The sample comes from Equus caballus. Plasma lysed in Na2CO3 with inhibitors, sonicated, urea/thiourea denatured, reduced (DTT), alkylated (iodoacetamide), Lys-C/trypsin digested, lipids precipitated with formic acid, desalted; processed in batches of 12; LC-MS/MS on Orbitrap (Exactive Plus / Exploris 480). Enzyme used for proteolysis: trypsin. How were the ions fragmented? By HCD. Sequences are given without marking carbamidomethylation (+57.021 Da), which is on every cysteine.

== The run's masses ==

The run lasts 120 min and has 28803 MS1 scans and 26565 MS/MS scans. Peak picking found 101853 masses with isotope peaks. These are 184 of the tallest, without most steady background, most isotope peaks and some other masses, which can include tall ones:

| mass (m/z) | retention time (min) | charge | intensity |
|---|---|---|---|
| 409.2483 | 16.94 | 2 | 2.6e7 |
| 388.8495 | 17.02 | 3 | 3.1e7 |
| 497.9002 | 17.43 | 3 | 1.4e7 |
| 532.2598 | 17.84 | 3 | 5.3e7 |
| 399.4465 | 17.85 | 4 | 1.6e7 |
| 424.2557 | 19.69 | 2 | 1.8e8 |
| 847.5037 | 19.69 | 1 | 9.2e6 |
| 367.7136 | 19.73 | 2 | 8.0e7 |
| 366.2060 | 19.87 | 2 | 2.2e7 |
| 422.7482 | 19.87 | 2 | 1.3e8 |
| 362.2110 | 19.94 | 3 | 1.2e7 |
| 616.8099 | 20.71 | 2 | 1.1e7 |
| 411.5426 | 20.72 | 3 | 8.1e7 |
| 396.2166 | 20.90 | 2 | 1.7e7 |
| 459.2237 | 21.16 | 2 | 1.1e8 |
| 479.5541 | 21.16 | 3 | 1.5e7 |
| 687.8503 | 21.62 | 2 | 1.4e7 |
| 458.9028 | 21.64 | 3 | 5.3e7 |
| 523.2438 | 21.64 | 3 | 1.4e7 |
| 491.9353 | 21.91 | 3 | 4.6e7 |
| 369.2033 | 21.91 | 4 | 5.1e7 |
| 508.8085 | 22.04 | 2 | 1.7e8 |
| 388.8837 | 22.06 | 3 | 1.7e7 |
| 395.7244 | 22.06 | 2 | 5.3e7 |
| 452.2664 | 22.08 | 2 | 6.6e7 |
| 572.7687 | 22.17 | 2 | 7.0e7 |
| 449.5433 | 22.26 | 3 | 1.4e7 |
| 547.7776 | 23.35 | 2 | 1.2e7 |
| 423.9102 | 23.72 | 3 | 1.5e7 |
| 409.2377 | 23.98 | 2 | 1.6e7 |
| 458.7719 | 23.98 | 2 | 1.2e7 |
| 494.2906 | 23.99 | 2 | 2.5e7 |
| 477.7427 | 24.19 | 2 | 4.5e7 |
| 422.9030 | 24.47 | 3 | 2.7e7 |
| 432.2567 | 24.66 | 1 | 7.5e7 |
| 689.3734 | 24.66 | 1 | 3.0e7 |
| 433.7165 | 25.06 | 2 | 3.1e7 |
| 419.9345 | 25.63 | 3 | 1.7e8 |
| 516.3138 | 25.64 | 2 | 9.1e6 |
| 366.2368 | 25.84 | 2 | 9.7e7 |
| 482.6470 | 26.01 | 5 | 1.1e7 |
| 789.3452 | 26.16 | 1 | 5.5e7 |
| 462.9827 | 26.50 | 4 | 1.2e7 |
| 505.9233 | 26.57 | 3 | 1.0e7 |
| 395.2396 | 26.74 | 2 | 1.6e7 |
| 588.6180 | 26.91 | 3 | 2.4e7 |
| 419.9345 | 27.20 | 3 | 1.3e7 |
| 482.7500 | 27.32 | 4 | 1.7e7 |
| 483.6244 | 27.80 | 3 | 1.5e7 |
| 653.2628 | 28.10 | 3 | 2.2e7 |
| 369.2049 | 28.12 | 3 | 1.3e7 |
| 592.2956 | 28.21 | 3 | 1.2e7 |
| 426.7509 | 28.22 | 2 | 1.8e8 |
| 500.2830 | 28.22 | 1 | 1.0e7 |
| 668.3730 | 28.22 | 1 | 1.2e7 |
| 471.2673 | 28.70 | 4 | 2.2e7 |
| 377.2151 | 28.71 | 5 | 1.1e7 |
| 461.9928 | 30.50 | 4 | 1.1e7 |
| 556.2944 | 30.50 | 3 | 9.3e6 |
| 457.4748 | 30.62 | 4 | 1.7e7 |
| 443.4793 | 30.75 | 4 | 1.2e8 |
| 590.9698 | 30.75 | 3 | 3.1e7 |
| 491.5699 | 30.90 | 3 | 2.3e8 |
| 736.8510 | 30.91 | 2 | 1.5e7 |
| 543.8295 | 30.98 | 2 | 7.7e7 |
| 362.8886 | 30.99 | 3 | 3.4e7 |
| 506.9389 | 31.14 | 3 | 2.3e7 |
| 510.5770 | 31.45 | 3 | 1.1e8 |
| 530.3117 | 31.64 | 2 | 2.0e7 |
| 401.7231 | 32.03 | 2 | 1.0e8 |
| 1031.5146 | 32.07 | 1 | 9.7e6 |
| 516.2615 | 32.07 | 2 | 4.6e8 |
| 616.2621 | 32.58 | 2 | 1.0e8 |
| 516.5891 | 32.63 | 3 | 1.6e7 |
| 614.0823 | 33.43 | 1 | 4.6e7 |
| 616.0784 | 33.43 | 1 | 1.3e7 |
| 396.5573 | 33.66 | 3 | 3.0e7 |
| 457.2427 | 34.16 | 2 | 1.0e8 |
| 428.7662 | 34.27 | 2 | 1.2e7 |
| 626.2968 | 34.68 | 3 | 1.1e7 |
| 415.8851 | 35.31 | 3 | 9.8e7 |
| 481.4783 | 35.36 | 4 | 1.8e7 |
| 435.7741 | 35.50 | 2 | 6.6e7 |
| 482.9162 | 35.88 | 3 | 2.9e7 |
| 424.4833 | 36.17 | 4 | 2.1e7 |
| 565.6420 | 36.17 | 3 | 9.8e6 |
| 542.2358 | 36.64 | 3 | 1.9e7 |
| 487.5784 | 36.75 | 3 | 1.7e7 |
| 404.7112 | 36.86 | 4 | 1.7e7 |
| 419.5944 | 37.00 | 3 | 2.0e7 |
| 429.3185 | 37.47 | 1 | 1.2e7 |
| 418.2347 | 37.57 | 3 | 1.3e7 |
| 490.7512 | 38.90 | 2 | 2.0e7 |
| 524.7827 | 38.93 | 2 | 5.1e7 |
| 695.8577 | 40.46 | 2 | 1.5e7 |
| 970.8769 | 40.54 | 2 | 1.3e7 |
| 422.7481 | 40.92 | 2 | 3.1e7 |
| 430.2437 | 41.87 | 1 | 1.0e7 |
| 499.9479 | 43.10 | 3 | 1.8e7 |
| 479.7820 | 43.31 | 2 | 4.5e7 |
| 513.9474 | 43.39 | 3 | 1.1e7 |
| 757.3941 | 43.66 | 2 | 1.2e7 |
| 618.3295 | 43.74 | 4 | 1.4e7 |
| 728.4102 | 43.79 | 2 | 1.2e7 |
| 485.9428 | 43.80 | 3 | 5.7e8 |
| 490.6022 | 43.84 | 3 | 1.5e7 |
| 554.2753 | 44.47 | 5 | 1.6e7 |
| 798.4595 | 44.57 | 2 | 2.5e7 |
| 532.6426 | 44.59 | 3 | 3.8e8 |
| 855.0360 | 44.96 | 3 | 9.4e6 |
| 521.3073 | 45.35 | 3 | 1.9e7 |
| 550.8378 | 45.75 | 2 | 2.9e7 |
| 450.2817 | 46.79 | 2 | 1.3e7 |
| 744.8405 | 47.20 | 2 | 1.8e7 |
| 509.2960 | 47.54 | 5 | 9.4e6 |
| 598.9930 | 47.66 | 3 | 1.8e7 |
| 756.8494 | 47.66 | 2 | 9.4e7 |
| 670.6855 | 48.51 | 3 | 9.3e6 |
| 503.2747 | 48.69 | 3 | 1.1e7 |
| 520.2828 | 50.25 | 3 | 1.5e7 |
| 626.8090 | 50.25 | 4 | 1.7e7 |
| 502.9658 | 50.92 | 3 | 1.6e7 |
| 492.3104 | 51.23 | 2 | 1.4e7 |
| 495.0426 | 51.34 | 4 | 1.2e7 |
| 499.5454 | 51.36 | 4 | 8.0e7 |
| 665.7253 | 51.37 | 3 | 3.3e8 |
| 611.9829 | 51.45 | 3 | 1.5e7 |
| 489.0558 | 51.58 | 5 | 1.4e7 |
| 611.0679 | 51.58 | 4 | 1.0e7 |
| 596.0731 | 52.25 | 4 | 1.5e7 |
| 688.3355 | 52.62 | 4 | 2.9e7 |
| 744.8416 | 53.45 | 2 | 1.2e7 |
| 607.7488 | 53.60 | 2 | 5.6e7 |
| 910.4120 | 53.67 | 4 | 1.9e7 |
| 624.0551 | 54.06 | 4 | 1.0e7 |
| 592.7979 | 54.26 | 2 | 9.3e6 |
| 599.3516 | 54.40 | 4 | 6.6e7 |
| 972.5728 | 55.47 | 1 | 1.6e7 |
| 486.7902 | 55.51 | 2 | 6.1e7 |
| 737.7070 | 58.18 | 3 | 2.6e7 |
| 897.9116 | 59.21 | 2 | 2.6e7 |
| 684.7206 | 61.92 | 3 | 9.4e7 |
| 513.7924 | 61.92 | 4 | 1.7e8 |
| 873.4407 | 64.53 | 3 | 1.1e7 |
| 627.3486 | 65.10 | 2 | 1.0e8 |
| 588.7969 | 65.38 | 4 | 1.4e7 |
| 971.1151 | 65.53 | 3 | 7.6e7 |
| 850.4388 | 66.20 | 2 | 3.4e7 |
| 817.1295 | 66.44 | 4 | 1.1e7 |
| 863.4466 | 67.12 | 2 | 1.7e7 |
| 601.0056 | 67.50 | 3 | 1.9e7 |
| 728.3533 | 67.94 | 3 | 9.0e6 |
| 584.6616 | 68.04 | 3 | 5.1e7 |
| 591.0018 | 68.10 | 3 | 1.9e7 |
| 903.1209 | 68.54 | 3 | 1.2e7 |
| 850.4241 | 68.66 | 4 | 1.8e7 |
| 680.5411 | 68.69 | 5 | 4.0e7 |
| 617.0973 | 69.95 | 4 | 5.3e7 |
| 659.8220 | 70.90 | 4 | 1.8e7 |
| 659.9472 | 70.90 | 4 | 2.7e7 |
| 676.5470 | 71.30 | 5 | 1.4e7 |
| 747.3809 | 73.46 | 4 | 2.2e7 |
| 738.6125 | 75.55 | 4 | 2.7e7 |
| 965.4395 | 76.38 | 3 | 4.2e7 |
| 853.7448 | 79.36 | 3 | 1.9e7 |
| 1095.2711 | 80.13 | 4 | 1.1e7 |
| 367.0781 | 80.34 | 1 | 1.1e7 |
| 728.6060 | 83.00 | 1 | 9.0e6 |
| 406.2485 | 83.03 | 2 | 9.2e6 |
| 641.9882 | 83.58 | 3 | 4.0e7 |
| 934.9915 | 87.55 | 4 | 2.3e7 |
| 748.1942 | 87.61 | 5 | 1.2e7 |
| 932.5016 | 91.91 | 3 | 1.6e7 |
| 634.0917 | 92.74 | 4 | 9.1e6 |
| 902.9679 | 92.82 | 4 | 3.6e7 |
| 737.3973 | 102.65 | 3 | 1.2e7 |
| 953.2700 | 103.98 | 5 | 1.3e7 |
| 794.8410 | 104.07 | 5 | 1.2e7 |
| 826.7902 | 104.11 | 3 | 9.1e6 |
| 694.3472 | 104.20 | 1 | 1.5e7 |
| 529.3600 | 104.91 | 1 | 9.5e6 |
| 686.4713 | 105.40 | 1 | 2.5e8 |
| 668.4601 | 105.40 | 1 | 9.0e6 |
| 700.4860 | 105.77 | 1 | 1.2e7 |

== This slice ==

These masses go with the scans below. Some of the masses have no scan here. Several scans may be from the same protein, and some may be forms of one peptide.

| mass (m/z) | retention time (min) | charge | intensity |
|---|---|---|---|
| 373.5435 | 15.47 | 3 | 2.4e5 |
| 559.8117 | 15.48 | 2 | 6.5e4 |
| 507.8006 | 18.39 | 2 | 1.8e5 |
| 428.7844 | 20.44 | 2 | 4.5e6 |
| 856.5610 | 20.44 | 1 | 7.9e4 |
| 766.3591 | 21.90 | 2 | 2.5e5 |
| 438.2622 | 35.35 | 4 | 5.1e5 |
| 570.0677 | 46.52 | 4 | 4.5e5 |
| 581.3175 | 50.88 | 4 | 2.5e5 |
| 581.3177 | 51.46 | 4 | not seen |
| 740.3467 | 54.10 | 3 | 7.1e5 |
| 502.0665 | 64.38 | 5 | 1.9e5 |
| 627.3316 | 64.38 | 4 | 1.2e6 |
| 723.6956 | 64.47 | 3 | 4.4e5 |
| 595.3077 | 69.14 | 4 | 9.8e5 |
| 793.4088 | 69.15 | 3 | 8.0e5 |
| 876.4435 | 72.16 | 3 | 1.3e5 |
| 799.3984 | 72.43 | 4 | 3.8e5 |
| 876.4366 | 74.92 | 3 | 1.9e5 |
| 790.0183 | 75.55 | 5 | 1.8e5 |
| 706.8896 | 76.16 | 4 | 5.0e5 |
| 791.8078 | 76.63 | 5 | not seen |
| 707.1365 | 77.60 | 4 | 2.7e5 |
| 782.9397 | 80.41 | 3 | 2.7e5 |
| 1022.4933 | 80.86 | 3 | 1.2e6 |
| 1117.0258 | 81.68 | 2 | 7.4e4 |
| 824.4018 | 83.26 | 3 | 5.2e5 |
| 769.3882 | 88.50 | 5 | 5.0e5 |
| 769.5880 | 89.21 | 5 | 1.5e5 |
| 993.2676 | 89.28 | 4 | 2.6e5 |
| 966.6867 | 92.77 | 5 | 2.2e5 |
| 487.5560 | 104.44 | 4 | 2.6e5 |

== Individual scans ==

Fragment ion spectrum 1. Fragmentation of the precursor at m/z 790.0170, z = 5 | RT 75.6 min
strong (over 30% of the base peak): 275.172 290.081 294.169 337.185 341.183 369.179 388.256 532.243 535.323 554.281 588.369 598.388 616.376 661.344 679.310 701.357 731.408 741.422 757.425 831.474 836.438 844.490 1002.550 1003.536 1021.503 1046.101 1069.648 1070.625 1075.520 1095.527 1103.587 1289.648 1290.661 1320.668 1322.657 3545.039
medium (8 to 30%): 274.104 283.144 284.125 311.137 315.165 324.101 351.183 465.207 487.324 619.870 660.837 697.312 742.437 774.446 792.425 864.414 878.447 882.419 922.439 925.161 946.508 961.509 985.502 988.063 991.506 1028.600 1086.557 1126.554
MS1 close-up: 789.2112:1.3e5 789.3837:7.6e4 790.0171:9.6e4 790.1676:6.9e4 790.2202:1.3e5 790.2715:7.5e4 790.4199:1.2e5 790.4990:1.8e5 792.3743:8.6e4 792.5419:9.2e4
Assigned peaks:
y2 +QK 275.17
y3 +L 388.26
y4 +V 487.32
y5 +T 588.37
y6 +W 774.45
y7 +G 831.47
y9 +GN 1002.55
y10 +T 1103.59
y12 +DA 1289.65
b3 +ESG 274.10
b6 +LYF 697.31
b18++ 1046.10
y6-NH3 757.43
y9-NH3 985.50
y10-NH3 1086.56
y22-H2O++ 1290.66
b4-H2O 369.18
b5-H2O 532.24
b6-H2O 679.31
b17-NH3++ 988.06
Match: ESGLYFIKPLKAKQQFLVYCEIDATGNGWTVLQK isolated at M+1, 85%

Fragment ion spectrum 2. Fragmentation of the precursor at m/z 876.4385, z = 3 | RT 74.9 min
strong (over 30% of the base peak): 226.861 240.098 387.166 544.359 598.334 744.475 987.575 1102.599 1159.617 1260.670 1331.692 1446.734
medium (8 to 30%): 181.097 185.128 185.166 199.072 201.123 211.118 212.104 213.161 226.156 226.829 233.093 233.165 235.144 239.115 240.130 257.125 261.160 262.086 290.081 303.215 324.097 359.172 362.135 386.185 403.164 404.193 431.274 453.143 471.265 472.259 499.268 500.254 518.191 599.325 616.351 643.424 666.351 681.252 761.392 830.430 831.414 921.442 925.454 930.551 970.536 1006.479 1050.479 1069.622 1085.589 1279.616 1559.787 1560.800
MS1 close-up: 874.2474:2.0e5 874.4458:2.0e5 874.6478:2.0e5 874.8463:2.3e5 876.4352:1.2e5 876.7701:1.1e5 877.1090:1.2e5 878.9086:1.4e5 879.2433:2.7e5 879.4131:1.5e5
Assigned peaks:
y2 +KR 303.22
y3 +Q 431.27
y4 +L 544.36
y5 +V 643.42
y6 +T 744.48
y7 +W 930.55
y8 +G 987.58
y9 +N[+0.9840] 1102.60
y10 +G 1159.62
y11 +T 1260.67
y12 +A 1331.69
y12++ 666.35
y13 +D 1446.73
y14 +I 1559.79
y17++ +YCE 1006.48
b2 +QQ 257.13
b3 +F 404.19
b5 +LV 616.35
y8-NH3 970.54
y9-NH3 1085.59
b2-H2O 239.12
b2-NH3 240.10
b3-H2O 386.19
b3-NH3 387.17
b4-H2O 499.27
b4-NH3 500.25
b5-H2O 598.33
b5-NH3 599.33
b6-H2O 761.39
b7-H2O 921.44
b8-H2O 1050.48
LV-CO internal 185.17
TV internal 201.12
LV internal 213.16
FL-CO internal 233.17
FL internal 261.16
CE-CO internal 262.09
CE internal 290.08
CEI internal 403.16
YCE internal 453.14
CEID internal 518.19
y14 13C 1560.80
Match: QQFLVYCEIDATGN[+0.9840]GWTVLQKR, 99%

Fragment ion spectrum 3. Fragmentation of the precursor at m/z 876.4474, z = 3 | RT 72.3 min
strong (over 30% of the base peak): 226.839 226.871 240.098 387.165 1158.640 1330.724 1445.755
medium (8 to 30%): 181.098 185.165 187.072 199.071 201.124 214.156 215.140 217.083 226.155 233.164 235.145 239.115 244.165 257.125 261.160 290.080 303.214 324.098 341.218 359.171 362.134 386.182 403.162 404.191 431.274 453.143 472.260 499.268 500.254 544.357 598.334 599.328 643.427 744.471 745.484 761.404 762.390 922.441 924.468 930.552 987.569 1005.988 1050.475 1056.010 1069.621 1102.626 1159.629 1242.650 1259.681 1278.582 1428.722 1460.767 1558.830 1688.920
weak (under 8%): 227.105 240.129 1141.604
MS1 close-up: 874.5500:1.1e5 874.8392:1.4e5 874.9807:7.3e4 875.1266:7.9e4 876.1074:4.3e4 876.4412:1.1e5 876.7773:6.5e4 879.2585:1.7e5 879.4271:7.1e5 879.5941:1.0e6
Assigned peaks:
y2 +KR 303.21
y3 +Q 431.27
y4 +L 544.36
y5 +V 643.43
y6 +T 744.47
y7 +W 930.55
y8 +G 987.57
y10 +GN 1158.64
y11 +T 1259.68
y12 +A 1330.72
y13 +D 1445.76
y14 +I 1558.83
y16++ +CE 924.47
y17++ +Y 1005.99
b2 +QQ 257.13
b3 +F 404.19
y10-NH3 1141.60
y11-NH3 1242.65
y13-NH3 1428.72
b2-H2O 239.12
b2-NH3 240.10
b3-H2O 386.18
b3-NH3 387.17
b4-H2O 499.27
b4-NH3 500.25
b5-H2O 598.33
b5-NH3 599.33
b6-H2O 761.40
b6-NH3 762.39
b8-H2O 1050.48
b10-H2O 1278.58
DA internal 187.07
TV internal 201.12
FL-CO internal 233.16
FL internal 261.16
CE internal 290.08
VLQ internal 341.22
CEI internal 403.16
YCE internal 453.14
Match: QQFLVYCEIDATGNGWTVLQKR isolated at M+1, 90%

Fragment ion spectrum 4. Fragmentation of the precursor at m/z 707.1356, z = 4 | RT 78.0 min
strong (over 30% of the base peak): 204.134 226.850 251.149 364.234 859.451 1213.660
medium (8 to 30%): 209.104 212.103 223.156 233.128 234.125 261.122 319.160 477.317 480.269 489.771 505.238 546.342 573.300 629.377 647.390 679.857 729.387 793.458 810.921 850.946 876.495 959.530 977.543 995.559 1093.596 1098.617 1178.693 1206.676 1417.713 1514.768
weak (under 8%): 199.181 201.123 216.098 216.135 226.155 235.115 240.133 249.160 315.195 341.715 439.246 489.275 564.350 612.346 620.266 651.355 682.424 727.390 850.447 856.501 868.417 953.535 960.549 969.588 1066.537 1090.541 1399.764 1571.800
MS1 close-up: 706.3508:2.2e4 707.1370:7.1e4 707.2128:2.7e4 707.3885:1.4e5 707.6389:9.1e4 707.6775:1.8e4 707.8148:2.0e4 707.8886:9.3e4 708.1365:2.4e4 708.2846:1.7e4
Assigned peaks:
y2 +GK 204.13
y3 +N[+0.9840] 319.16
y4 +W 505.24
y5 +D 620.27
y11++ 679.86
y12++ +V 729.39
y13++ +Y 810.92
y14++ +P 859.45
y14+++ 573.30
b2 +IH 251.15
b3 +L 364.23
b4 +I 477.32
b5 +S 564.35
b7 +TQ 793.46
b9 +TT 995.56
y14-H2O++ 850.45
y14-NH3++ 850.95
b5-H2O 546.34
b6-H2O 647.39
b8-H2O 876.50
b8-NH3++ 439.25
b9-H2O 977.54
b9-H2O++ 489.28
b9-NH3++ 489.77
a2 223.16
IS internal 201.12
PY-CO internal 233.13
PY internal 261.12
PYVLR internal 629.38
Match: IHLISTQTTIPYVLRVQLEDWN[+0.9840]GK, 99%

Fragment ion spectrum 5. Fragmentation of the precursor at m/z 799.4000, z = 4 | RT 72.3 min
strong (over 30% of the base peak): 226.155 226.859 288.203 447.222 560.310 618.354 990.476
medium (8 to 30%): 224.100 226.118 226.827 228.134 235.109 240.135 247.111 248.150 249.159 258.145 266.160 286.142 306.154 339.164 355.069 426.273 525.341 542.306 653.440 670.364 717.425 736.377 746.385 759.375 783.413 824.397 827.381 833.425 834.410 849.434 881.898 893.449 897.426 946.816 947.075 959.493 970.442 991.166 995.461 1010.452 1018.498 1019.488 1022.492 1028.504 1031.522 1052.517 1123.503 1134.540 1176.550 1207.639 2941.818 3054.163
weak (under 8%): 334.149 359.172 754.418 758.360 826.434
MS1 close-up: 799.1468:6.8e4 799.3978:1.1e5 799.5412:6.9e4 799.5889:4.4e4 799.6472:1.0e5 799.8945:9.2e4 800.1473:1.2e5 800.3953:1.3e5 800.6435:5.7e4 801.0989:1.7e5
Assigned peaks:
y4 447.22
y5 +L 560.31
y6 +W 746.39
y7 +F 893.45
y8 +E 1022.49
y19++ 1052.52
b4 542.31
b5 +Q 670.36
b6 +Y 833.43
y2-H2O 258.15
b2-NH3 226.12
b14-NH3++ 849.43
Match: KNWIQYKEGFGYLSPTGTTEFWLGNEK isolated at M+1, 90%

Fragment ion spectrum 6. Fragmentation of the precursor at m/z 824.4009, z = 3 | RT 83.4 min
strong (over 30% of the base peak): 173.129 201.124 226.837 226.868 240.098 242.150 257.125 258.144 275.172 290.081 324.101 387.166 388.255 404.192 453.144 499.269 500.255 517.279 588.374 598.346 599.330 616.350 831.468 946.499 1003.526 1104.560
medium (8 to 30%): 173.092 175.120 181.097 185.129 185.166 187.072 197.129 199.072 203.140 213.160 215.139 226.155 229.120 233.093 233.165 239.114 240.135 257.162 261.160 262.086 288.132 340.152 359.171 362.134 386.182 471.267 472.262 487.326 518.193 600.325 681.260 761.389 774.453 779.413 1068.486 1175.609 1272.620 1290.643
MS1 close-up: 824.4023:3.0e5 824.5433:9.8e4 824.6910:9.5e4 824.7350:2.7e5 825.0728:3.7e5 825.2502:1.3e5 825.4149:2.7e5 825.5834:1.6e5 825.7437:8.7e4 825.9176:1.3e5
Compared with scan 2, this peptide measures about 156.11 Da lighter. The peaks in common include scan 2's b2, b3 and b5. Shifted by that mass: that scan's y4 to 388.26 (y3 here), y6 to 588.37 (y5 here), y7 to 774.45 (y6 here), y8 to 831.47 (y7 here), y9 to 946.50 (y8 here).
Assigned peaks:
y2 +QK 275.17
y3 +L 388.26
y4 +V 487.33
y5 +T 588.37
y6 +W 774.45
y7 +G 831.47
y8 +N[+0.9840] 946.50
y9 +G 1003.53
y10 +T 1104.56
y11 +A 1175.61
y12 +D 1290.64
b2 +QQ 257.13
b3 +F 404.19
b4 +L 517.28
b5 +V 616.35
b6 +Y 779.41
b8 +CE 1068.49
y2-H2O 257.16
y2-NH3 258.14
y12-H2O 1272.62
b2-H2O 239.11
b2-NH3 240.10
b3-H2O 386.18
b3-NH3 387.17
b4-H2O 499.27
b4-NH3 500.26
b5-H2O 598.35
b5-NH3 599.33
b6-H2O 761.39
AT internal 173.09
TV-CO internal 173.13
LV-CO internal 185.17
DA internal 187.07
TV internal 201.12
LV internal 213.16
ID internal 229.12
FL-CO internal 233.17
LQ internal 242.15
FL internal 261.16
CE-CO internal 262.09
CE internal 290.08
YC internal 324.10
YCE internal 453.14
CEID internal 518.19
Match: QQFLVYCEIDATGN[+0.9840]GWTVLQK, 99%

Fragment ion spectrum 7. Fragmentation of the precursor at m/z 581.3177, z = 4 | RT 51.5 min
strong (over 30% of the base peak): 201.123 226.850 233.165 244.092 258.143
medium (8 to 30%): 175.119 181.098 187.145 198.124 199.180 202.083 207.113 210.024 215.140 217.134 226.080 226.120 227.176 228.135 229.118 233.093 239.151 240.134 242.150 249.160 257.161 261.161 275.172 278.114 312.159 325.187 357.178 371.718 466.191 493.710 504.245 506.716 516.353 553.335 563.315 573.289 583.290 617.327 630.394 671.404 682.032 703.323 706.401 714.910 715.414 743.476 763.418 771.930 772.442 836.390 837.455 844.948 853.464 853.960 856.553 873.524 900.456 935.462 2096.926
Assigned peaks:
y2 +QK 275.17
y4 +LK 516.35
y5 +N 630.39
y6 +I 743.48
y7 +I 856.55
y11++ 671.40
y12++ +S 714.91
y13++ +N 771.93
y14++ +Y 853.46
b2 +FL 261.16
b4 +QD 504.25
b5 +I 617.33
y2-H2O 257.16
y2-NH3 258.14
y12-NH3++ 706.40
y13-NH3++ 763.42
y14-NH3++ 844.95
a2 233.17
LQD internal 357.18
y12++ 13C 715.41
y14++ 13C 853.96
Match: FLQDIYNSNN[+0.9840]QKIINLKQK, 45%; else FLQDIYNSN[+0.9840]NQKIINLKQK, 40%; else FLQDIYNSNNQ[+0.9840]KIINLKQK, 10%
Localization is not certain.

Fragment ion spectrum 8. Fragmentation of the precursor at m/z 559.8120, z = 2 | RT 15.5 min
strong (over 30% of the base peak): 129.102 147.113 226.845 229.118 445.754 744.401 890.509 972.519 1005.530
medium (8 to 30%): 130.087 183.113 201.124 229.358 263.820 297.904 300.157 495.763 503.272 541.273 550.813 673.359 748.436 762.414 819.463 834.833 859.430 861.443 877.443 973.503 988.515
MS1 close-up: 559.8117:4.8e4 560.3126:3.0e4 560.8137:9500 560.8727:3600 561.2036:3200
Assigned peaks:
y1 +K 147.11
y6 748.44
y7 +A 819.46
y8 +A 890.51
y8++ 445.75
y9 +D 1005.53
y9++ 503.27
b2 +ID 229.12
b3 +A 300.16
b9 972.52
y1-H2O 129.10
y1-NH3 130.09
y9-NH3 988.52
a2 201.12
prec-H2O++ 550.81
Match: IDAATRESKK, 90%

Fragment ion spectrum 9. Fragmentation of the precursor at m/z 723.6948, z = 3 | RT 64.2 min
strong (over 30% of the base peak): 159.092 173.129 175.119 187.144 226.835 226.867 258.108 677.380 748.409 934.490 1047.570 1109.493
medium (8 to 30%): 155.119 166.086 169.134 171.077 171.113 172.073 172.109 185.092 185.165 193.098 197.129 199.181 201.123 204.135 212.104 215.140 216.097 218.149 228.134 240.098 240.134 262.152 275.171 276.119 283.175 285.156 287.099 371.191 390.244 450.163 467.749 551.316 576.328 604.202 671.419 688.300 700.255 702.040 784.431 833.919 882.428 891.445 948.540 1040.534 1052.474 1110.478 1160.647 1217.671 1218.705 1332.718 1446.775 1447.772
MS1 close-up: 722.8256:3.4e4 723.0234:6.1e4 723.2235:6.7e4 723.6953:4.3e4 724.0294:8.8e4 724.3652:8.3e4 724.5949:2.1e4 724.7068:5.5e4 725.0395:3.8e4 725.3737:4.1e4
Assigned peaks:
y1 +R 175.12
y2 +S 262.15
y3 +K 390.24
y4 +W 576.33
y5 +T 677.38
y6 +A 748.41
y7 +W 934.49
y7++ 467.75
y8 +I 1047.57
y9 +I 1160.65
y10 +G 1217.67
y12 +DN 1446.78
y14++ +GY 833.92
b3 +SST 276.12
y15-NH3++ 882.43
b3-H2O 258.11
b4-H2O 371.19
GI internal 171.11
NG internal 172.07
TL-CO internal 187.14
TL-H2O internal 197.13
TL internal 215.14
LN internal 228.13
LNG internal 285.16
DNG internal 287.10
NGYD internal 450.16
immonium W 159.09
y12 13C 1447.77
Match: SSTLNGYDNGIIWATWKSR, 99%

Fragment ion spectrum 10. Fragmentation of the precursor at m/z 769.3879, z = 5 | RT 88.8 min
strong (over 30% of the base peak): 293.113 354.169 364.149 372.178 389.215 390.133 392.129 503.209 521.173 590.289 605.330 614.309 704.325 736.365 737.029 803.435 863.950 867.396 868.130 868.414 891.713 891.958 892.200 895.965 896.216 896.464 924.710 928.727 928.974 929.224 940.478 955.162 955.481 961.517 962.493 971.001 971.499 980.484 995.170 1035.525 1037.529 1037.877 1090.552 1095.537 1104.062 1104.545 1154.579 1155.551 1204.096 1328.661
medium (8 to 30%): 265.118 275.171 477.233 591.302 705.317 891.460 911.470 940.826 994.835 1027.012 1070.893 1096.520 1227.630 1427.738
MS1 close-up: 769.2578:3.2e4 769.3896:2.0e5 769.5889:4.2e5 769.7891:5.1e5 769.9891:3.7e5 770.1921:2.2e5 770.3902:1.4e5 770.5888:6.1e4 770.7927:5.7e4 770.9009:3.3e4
Assigned peaks:
y2 +QK 275.17
y3 +N 389.22
y5 +SN 590.29
y6 +N 704.33
y7 +Y 867.40
y8 +I 980.48
y16++ 971.00
y17++ +E 1035.53
y18++ +H 1104.06
y18+++ 736.37
y19++ +T 1154.58
y20++ +V 1204.10
y24+++ 940.48
y25+++ +Y 994.84
y26+++ +K 1037.53
b3 +MME 392.13
b4 +E 521.17
b24+++ 955.16
y16-NH3++ 962.49
y17-NH3++ 1027.01
y18-NH3++ 1095.54
EEI-H2O internal 354.17
YEA internal 364.15
EEI internal 372.18
MEE internal 390.13
YEAL internal 477.23
y16++ 13C 971.50
y25+++ 13C 995.17
Match: MMEEIVKYEALVVTHESTIRFLQDIYNSNNQK, 99%

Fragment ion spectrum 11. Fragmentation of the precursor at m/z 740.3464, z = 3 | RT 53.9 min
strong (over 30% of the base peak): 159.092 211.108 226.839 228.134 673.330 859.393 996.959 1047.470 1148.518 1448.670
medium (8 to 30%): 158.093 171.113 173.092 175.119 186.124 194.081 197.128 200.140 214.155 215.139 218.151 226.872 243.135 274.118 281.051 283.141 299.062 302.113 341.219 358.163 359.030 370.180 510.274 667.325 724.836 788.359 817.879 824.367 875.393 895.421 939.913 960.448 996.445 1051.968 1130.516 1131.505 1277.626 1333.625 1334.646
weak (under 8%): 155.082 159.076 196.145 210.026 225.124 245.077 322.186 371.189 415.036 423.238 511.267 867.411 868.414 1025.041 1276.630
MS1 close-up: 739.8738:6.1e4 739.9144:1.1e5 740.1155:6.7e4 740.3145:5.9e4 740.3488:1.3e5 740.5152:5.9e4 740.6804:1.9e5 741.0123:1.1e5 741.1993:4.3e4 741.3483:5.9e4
Assigned peaks:
y1 +R 175.12
y2 +F 322.19
y3 +T 423.24
y4 +S 510.27
y5 +Y 673.33
y6 +D 788.36
y7 +A 859.39
y8 +T 960.45
y9 +S 1047.47
y10 +T 1148.52
y11 +K 1276.63
y12 +G 1333.63
y12++ 667.33
y13 +N[+0.9840] 1448.67
y13++ 724.84
y14++ +W 817.88
y15++ +D 875.39
y16++ +E 939.91
y17++ +L 996.45
b2 +VQ 228.13
b3 +L 341.22
y1-NH3 158.09
y10-H2O 1130.52
y10-NH3 1131.51
y18-NH3++ 1051.97
b2-NH3 211.11
a2 200.14
TA-H2O internal 155.08
TA internal 173.09
GK internal 186.12
LE-CO internal 215.14
LE-H2O internal 225.12
LE internal 243.14
ED internal 245.08
DW-CO internal 274.12
DW internal 302.11
LED internal 358.16
immonium W 159.09
y11 13C 1277.63
Match: VQLEDWN[+0.9840]GKTSTADYSTFR, 99%

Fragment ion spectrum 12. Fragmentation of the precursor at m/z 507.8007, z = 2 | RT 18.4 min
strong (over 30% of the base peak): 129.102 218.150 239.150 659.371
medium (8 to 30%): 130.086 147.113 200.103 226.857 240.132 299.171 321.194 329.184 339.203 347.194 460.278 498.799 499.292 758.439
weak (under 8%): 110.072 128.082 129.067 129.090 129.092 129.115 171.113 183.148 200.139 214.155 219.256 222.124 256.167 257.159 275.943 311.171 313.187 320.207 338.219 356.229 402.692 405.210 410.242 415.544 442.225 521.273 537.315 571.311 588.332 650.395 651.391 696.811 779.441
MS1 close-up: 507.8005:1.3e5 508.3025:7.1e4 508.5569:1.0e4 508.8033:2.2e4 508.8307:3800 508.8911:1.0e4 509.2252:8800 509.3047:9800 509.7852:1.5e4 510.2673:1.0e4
Assigned peaks:
y1 +K 147.11
y2 +A 218.15
y3 +E 347.19
y4 +L 460.28
y5 +Q 588.33
y6 +A 659.37
y7 +V 758.44
b2 +QK 257.16
b3 +V 356.23
y1-H2O 129.10
y1-NH3 130.09
y2-H2O 200.14
y3-H2O 329.18
y5-NH3 571.31
b2-H2O 239.15
b2-NH3 240.13
b3-H2O 338.22
b3-NH3 339.20
b4-NH3 410.24
b5-H2O 537.32
b6-H2O 650.40
b7-H2O 779.44
prec-H2O++ 498.80
prec-NH3++ 499.29
VA internal 171.11
AQ internal 200.10
VAQ internal 299.17
AQL internal 313.19
Match: QKVAQLEAK, 99%

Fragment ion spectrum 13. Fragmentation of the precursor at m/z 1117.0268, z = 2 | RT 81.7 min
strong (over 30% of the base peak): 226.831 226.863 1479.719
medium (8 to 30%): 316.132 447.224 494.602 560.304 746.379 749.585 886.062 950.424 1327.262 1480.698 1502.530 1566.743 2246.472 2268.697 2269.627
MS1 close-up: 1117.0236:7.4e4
Assigned peaks:
y4 447.22
y5 +L 560.30
y6 +W 746.38
y13 1479.72
y14 +S 1566.74
b3-H2O 316.13
Match: EGFGYLSPTGTTEFWLGNEK, 90%

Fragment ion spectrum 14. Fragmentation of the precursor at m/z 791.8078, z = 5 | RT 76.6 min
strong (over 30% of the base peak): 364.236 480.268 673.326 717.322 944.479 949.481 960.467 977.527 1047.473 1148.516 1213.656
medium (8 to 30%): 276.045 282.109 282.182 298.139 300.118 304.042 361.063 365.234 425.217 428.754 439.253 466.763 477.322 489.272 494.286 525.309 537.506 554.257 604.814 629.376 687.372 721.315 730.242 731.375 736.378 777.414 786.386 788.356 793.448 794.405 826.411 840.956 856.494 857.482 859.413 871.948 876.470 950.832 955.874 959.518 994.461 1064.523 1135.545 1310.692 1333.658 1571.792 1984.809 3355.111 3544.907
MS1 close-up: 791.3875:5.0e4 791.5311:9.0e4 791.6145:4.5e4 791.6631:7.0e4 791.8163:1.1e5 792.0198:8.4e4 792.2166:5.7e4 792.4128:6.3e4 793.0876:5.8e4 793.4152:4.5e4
Against scan 4, the neutral mass is about 1129.49 Da heavier. Shared peaks include scan 4's b3, b4 and b7.
Assigned peaks:
y5 673.33
y6 +D 788.36
y9 +STA 1047.47
y10 +T 1148.52
y12 +GK 1333.66
b3 +IHL 364.24
b4 +I 477.32
b7 +STQ 793.45
b9-H2O 977.53
b9-H2O++ 489.27
PYVLR internal 629.38
Match: IHLISTQTTIPYVLRVQLEDWN[+0.9840]GKTSTADYSTFR, 55%

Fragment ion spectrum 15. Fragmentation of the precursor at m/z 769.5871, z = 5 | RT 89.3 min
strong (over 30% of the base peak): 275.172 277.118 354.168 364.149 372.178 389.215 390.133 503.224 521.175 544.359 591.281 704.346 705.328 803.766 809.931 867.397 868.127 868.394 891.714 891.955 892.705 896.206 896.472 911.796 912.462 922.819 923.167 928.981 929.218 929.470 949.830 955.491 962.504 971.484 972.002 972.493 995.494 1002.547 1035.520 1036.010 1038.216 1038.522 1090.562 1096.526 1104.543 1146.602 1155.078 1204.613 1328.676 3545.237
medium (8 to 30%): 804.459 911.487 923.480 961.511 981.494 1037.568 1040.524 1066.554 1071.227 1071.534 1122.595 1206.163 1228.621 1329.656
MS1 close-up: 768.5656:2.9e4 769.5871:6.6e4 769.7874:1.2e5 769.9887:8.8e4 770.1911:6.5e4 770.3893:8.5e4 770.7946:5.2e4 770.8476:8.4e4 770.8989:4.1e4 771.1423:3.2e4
Compared with scan 10, the neutral mass is about 1.00 Da heavier. The peaks in common include scan 10's b4, y2 and y3. Shifted by that mass, divided by the ion's charge: that scan's y5 to 591.28, y6 to 705.33, y7 to 868.39, y16++ to 971.48, y17++ to 1036.01.
Assigned peaks:
y2 +QK 275.17
y3 +N 389.22
y5 +SN[+0.9840] 591.28
y6 +N 705.33
y7 +Y 868.39
y16++ 971.48
y17++ +E 1036.01
y18++ +H 1104.54
y19++ +T 1155.08
y20++ +V 1204.61
b4 521.18
b17++ 995.49
y16-H2O++ 962.50
b14-H2O++ 809.93
EEI-H2O internal 354.17
EEI internal 372.18
MEE internal 390.13
MEEI internal 503.22
Match: MMEEIVKYEALVVTHESTIRFLQDIYNSN[+0.9840]NQK, 60%; else MMEEIVKYEALVVTHESTIRFLQDIYNSNN[+0.9840]QK, 20%
Localization is not certain.

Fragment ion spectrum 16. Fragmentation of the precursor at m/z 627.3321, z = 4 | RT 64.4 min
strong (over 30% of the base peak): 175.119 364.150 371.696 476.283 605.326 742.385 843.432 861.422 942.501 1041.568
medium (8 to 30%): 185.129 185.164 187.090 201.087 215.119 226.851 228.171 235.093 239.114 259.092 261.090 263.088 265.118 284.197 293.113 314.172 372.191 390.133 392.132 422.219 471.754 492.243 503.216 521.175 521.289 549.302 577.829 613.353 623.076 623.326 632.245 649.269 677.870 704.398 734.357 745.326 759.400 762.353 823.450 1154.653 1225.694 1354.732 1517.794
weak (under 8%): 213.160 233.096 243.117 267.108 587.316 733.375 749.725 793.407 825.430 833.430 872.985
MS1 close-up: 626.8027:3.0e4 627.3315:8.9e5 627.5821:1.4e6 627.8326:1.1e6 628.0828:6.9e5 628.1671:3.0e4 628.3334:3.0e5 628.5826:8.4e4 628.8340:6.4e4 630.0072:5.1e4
Assigned peaks:
y1 +R 175.12
y4 +STI 476.28
y5 +E 605.33
y6 +H 742.39
y6++ 371.70
y7 +T 843.43
y7++ 422.22
y8 +V 942.50
y8++ 471.75
y9 +V 1041.57
y9++ 521.29
y10 +L 1154.65
y10++ 577.83
y11 +A 1225.69
y11++ 613.35
y12 +E 1354.73
y12++ 677.87
y13 +Y 1517.79
y13++ 759.40
y14++ +K 823.45
y14+++ 549.30
y15++ +V 872.99
y19+++ 749.73
y20+++ +M 793.41
b5 649.27
b6 +I 762.35
b7 +V 861.42
b12++ 733.38
y5-H2O 587.32
b2-NH3 243.12
b3-H2O++ 187.09
b5-NH3 632.25
b6-NH3 745.33
a6 734.36
a7 833.43
prec-NH3++++ 623.08
AL internal 185.13
IV-CO internal 185.16
EA internal 201.09
IV internal 213.16
VK internal 228.17
ME-CO internal 233.10
MM-CO internal 235.09
TH internal 239.11
EE internal 259.09
ME internal 261.09
MM internal 263.09
YE-CO internal 265.12
HE internal 267.11
ALV internal 284.20
YE internal 293.11
EAL internal 314.17
YEA internal 364.15
MEE internal 390.13
MME internal 392.13
KYEA internal 492.24
MEEI internal 503.22
MMEE internal 521.18
prec-NH3++++ 13C 623.33
Match: KMMEEIVKYEALVVTHESTIR, 99%

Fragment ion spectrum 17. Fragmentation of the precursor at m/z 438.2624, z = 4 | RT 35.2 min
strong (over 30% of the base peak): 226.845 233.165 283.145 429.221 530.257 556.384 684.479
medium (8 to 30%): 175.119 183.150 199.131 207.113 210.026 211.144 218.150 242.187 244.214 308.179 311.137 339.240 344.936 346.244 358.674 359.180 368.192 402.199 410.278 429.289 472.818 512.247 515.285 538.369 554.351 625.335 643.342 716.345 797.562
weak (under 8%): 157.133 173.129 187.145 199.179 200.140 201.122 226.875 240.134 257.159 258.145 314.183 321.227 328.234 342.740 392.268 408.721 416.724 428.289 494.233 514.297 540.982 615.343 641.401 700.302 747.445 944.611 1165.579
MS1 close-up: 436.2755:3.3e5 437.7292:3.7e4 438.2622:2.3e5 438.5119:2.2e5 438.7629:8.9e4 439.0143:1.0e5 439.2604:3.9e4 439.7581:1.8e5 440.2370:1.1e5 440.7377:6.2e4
Assigned peaks:
y2 +AK 218.15
y3 +K 346.24
y5 +PL 556.38
y6 +K 684.48
y6++ 342.74
y7 +I 797.56
y8++ +F 472.82
y9++ +Y 554.35
y13++ 747.45
b3 +GAK 257.16
b6 +ESG 530.26
b7 +L 643.34
y2-H2O 200.14
y2-NH3 201.12
y3-H2O 328.23
b3-NH3 240.13
b4-H2O 368.19
b6-H2O 512.25
b7-H2O 625.34
a7 615.34
SGL internal 258.15
IKP internal 339.24
KESG internal 402.20
PLKA internal 410.28
Match: GAKESGLYFIKPLKAK, 99%

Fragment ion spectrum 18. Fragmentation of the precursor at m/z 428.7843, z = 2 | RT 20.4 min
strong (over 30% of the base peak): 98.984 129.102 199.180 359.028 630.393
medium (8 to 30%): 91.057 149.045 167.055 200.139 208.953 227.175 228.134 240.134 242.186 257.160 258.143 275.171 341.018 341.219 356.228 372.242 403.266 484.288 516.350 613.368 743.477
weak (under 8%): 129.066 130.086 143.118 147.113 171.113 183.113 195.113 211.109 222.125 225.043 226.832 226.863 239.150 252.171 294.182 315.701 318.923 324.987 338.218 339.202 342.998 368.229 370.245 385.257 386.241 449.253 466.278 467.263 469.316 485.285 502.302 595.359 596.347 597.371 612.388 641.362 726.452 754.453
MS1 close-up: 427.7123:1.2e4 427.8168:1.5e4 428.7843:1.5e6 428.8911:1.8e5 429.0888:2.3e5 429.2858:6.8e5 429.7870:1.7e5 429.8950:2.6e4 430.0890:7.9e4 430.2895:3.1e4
Assigned peaks:
y1 +K 147.11
y2 +Q 275.17
y3 +K 403.27
y4 +L 516.35
y5 +N 630.39
y5++ 315.70
y6 +I 743.48
y6++ 372.24
b2 +II 227.18
b3 +N 341.22
y1-H2O 129.10
y1-NH3 130.09
y2-H2O 257.16
y2-NH3 258.14
y3-H2O 385.26
y3-NH3 386.24
y5-NH3 613.37
y6-NH3 726.45
a2 199.18
IN-CO internal 200.14
IN internal 228.13
LK internal 242.19
NLK internal 356.23
LKQ internal 370.25
INLK internal 469.32
NLKQ internal 484.29
Match: IINLKQK, 99%

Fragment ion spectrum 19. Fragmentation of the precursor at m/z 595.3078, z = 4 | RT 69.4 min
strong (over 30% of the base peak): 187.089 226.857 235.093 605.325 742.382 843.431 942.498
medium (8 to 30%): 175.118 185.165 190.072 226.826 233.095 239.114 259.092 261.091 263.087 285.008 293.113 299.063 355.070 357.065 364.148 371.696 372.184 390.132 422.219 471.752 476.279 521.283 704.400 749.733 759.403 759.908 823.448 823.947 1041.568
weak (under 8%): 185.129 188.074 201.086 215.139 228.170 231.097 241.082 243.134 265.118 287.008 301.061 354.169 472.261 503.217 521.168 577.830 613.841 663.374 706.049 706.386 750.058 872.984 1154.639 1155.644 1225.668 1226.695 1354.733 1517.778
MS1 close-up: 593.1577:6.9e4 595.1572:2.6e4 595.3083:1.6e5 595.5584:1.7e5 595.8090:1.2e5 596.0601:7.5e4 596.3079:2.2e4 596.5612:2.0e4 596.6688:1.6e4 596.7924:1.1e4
Compared with scan 16, this peptide measures about 128.10 Da lighter. Shared peaks include scan 16's y10++, y11, y12, y13, y13++, y14++, y15++ and y19+++. Shifted by that mass: that scan's b5 to 521.17 (b4 here).
Assigned peaks:
y1 +R 175.12
y4 +STI 476.28
y5 +E 605.33
y6 +H 742.38
y6++ 371.70
y7 +T 843.43
y7++ 422.22
y8 +V 942.50
y8++ 471.75
y9 +V 1041.57
y9++ 521.28
y10 +L 1154.64
y10++ 577.83
y11 +A 1225.67
y12 +E 1354.73
y13 +Y 1517.78
y13++ 759.40
y14++ +K 823.45
y15++ +V 872.98
y18+++ +EEI 706.05
y19+++ +M 749.73
b2 +MM 263.09
b4 +EE 521.17
a2 235.09
AL internal 185.13
EA internal 201.09
TI internal 215.14
VK internal 228.17
EE-CO internal 231.10
ME-CO internal 233.10
TH internal 239.11
EE-H2O internal 241.08
EI internal 243.13
EE internal 259.09
ME internal 261.09
YE-CO internal 265.12
YE internal 293.11
YEA internal 364.15
MEE internal 390.13
MEEI internal 503.22
y18+++ 13C 706.39
y13++ 13C 759.91
y14++ 13C 823.95
y10 13C 1155.64
Match: MMEEIVKYEALVVTHESTIR, 99%

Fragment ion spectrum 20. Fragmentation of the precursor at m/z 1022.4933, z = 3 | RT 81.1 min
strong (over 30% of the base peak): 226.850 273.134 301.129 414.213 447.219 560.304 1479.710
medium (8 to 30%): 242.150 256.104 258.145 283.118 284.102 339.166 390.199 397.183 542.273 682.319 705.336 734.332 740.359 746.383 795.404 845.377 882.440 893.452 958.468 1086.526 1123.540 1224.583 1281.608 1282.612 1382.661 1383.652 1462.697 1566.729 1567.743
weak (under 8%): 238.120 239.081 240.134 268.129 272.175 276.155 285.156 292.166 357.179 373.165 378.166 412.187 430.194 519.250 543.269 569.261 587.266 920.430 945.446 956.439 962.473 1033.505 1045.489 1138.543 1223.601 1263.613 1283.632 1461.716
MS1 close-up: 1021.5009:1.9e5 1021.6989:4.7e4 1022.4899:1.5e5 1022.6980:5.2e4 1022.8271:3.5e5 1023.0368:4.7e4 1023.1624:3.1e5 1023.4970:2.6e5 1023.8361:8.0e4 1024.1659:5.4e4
Relative to scan 13, this peptide measures about 832.42 Da heavier. Recurring here: scan 13's y4, y5, y6, y13 and y14.
Assigned peaks:
y2 +EK 276.16
y3 +N 390.20
y4 +G 447.22
y5 +L 560.30
y6 +W 746.38
y7 +F 893.45
y9 +TE 1123.54
y10 +T 1224.58
y11 +G 1281.61
y12 +T 1382.66
y13 +P 1479.71
y13++ 740.36
y14 +S 1566.73
b2 +NW 301.13
b3 +I 414.21
b4 +Q 542.27
b5 +Y 705.34
b7 +KE 962.47
y2-H2O 258.15
y4-NH3 430.19
y13-NH3 1462.70
b2-H2O 283.12
b2-NH3 284.10
b3-NH3 397.18
b7-NH3 945.45
a2 273.13
IQ internal 242.15
LGN internal 285.16
YK internal 292.17
PTGT internal 357.18
TEF internal 378.17
PTGTTE internal 587.27
y11 13C 1282.61
y14 13C 1567.74
Match: NWIQYKEGFGYLSPTGTTEFWLGNEK, 99%

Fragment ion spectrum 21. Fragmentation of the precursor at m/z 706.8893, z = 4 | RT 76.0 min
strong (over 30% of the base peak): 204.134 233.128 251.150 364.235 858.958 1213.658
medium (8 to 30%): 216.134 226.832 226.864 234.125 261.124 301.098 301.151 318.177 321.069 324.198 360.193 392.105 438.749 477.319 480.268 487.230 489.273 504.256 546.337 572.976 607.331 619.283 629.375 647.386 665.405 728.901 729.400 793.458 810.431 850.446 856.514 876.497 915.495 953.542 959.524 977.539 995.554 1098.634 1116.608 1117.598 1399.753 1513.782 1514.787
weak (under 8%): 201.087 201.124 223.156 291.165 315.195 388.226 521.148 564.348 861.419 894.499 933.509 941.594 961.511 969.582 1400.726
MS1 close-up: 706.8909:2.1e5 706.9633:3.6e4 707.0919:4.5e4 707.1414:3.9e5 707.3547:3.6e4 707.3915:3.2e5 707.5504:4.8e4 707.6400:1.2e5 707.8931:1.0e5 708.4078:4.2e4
Against scan 4, this peptide measures about 0.99 Da lighter. The peaks in common include scan 4's b2, b3, b4, b5, b7, b9 and y2. Moved by the same mass, divided by the ion's charge: scan 4's y3 to 318.18, y4 to 504.26, y5 to 619.28, y12++ to 728.90, y13++ to 810.43.
Assigned peaks:
y2 +GK 204.13
y3 +N 318.18
y4 +W 504.26
y5 +D 619.28
y7 +LE 861.42
y12++ 728.90
y13++ +Y 810.43
y14++ +P 858.96
y14+++ 572.98
y15++ +I 915.50
b2 +IH 251.15
b3 +L 364.24
b4 +I 477.32
b5 +S 564.35
b6 +T 665.41
b7 +Q 793.46
b8 +T 894.50
b9 +T 995.55
y3-NH3 301.15
y4-NH3 487.23
y14-NH3++ 850.45
b5-H2O 546.34
b6-H2O 647.39
b6-H2O++ 324.20
b7-H2O++ 388.23
b8-H2O 876.50
b8-H2O++ 438.75
b9-H2O 977.54
b9-H2O++ 489.27
a2 223.16
IS internal 201.12
PY-CO internal 233.13
PY internal 261.12
PYV internal 360.19
PYVLR internal 629.38
y12++ 13C 729.40
Match: IHLISTQTTIPYVLRVQLEDWNGK, 99%

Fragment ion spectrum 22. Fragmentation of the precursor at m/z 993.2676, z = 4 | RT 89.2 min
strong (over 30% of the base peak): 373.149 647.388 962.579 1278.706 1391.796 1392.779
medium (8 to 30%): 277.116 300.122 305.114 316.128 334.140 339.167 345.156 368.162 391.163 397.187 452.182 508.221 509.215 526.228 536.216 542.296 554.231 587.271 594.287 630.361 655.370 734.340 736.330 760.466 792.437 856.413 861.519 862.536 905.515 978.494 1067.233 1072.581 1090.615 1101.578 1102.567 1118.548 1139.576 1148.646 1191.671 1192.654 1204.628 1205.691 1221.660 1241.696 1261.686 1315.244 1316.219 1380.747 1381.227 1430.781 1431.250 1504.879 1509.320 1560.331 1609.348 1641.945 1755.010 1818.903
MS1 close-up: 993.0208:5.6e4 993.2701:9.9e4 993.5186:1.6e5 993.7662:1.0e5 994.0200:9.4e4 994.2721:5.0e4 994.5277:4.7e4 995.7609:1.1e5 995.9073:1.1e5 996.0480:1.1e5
Assigned peaks:
y5 647.39
y6 +I 760.47
y7 +T 861.52
y8 +T 962.58
y9 +Q 1090.62
y10 +T 1191.67
y11 +S 1278.71
y12 +I 1391.80
y13 +L 1504.88
y14 +H 1641.95
y15 +I 1755.01
y20++ 1148.65
y21++ +W 1241.70
y22++ +F 1315.24
y26++ 1509.32
y28+++ +PT 1072.58
y29+++ +S 1101.58
y33+++ 1261.69
b3 +EGF 334.14
b4 +G 391.16
b5 +Y 554.23
y5-NH3 630.36
b3-H2O 316.13
b4-H2O 373.15
b5-H2O 536.22
b7-H2O 736.33
a5 526.23
FGY internal 368.16
PTGTTE internal 587.27
Match: EGFGYLSPTGTTEFWLGNEKIHLISTQTTIPYVLR isolated at M+1, 99%

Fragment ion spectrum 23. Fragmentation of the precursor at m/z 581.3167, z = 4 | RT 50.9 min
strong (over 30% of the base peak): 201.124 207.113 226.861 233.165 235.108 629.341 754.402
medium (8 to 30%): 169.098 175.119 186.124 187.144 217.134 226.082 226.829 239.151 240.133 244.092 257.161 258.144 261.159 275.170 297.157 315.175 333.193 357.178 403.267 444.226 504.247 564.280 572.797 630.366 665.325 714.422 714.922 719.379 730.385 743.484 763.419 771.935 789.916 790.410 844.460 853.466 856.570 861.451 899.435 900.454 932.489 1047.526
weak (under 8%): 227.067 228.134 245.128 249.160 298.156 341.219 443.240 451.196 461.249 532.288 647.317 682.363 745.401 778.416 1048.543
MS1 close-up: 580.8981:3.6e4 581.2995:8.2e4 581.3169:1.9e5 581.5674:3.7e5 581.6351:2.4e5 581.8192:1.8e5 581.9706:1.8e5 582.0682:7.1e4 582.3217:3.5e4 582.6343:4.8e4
Against scan 18, this peptide measures about 1465.68 Da heavier. The peaks in common include that scan's y2, y3 and y6.
Assigned peaks:
y2 +QK 275.17
y3 +K 403.27
y6 +INL 743.48
y7 +I 856.57
y12++ 714.42
y13++ +N[+0.9840] 771.94
y14++ +Y 853.47
b2 +FL 261.16
b4 +QD 504.25
y2-H2O 257.16
y2-NH3 258.14
y13-NH3++ 763.42
y14-H2O++ 844.46
a2 233.17
IIN internal 341.22
LQD internal 357.18
y12++ 13C 714.92
Match: FLQDIYN[+0.9840]SNNQKIINLKQK, 60%; else FLQDIYNSNN[+0.9840]QKIINLKQK, 20%; else FLQDIYNSN[+0.9840]NQKIINLKQK, 15%
Localization is not certain.

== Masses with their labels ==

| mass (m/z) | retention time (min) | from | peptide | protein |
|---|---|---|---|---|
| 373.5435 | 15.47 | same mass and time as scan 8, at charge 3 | IDAATRESKK | FGG |
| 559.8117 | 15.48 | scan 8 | IDAATRESKK | FGG |
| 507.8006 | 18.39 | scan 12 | QKVAQLEAK | FGG |
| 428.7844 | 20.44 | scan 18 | IINLKQK | FGG |
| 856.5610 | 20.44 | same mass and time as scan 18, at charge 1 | IINLKQK | FGG |
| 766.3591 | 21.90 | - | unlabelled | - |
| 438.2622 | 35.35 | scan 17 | GAKESGLYFIKPLKAK | FGG |
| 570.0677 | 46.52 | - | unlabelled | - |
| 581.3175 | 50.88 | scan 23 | FLQDIYN[+0.9840]SNNQKIINLKQK (site uncertain) | FGG |
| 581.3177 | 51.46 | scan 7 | FLQDIYNSNN[+0.9840]QKIINLKQK (site uncertain) | FGG |
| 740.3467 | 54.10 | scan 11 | VQLEDWN[+0.9840]GKTSTADYSTFR | FGG |
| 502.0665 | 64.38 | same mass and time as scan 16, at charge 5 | KMMEEIVKYEALVVTHESTIR | FGG |
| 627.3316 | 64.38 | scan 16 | KMMEEIVKYEALVVTHESTIR | FGG |
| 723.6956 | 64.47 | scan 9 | SSTLNGYDNGIIWATWKSR | FGG |
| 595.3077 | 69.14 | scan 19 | MMEEIVKYEALVVTHESTIR | FGG |
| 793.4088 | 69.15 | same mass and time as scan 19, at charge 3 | MMEEIVKYEALVVTHESTIR | FGG |
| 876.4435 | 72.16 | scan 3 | QQFLVYCEIDATGNGWTVLQKR isolated at M+1 | FGG |
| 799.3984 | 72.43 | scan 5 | KNWIQYKEGFGYLSPTGTTEFWLGNEK isolated at M+1 | FGG |
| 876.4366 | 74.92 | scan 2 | QQFLVYCEIDATGN[+0.9840]GWTVLQKR | FGG |
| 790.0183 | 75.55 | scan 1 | ESGLYFIKPLKAKQQFLVYCEIDATGNGWTVLQK isolated at M+1 | FGG |
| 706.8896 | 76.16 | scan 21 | IHLISTQTTIPYVLRVQLEDWNGK | FGG |
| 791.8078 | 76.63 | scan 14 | IHLISTQTTIPYVLRVQLEDWN[+0.9840]GKTSTADYSTFR (uncertain) | FGG, if the peptide is right |
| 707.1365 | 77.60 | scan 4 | IHLISTQTTIPYVLRVQLEDWN[+0.9840]GK | FGG |
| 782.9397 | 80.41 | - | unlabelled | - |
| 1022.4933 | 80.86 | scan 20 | NWIQYKEGFGYLSPTGTTEFWLGNEK | FGG |
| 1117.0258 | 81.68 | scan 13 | EGFGYLSPTGTTEFWLGNEK | FGG |
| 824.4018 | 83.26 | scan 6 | QQFLVYCEIDATGN[+0.9840]GWTVLQK | FGG |
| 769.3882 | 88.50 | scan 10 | MMEEIVKYEALVVTHESTIRFLQDIYNSNNQK | FGG |
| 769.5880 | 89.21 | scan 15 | MMEEIVKYEALVVTHESTIRFLQDIYNSN[+0.9840]NQK (uncertain) | FGG, if the peptide is right |
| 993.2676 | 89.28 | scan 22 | EGFGYLSPTGTTEFWLGNEKIHLISTQTTIPYVLR isolated at M+1 | FGG |
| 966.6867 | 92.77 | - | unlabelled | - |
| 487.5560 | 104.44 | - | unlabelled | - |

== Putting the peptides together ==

- Scans 1, 2, 3, 4, 5, 6, 7, 8, 9, 10, 11, 12, 13, 16, 17, 18, 19, 20, 21, 22 and 23: 18 peptides of Fibrinogen gamma chain (FGG, F6W2Y1). These scans cover residues 105-160, 193-230, 239-299 and 390-408 of its 444 residues. Scans 14 and 15 may belong here too.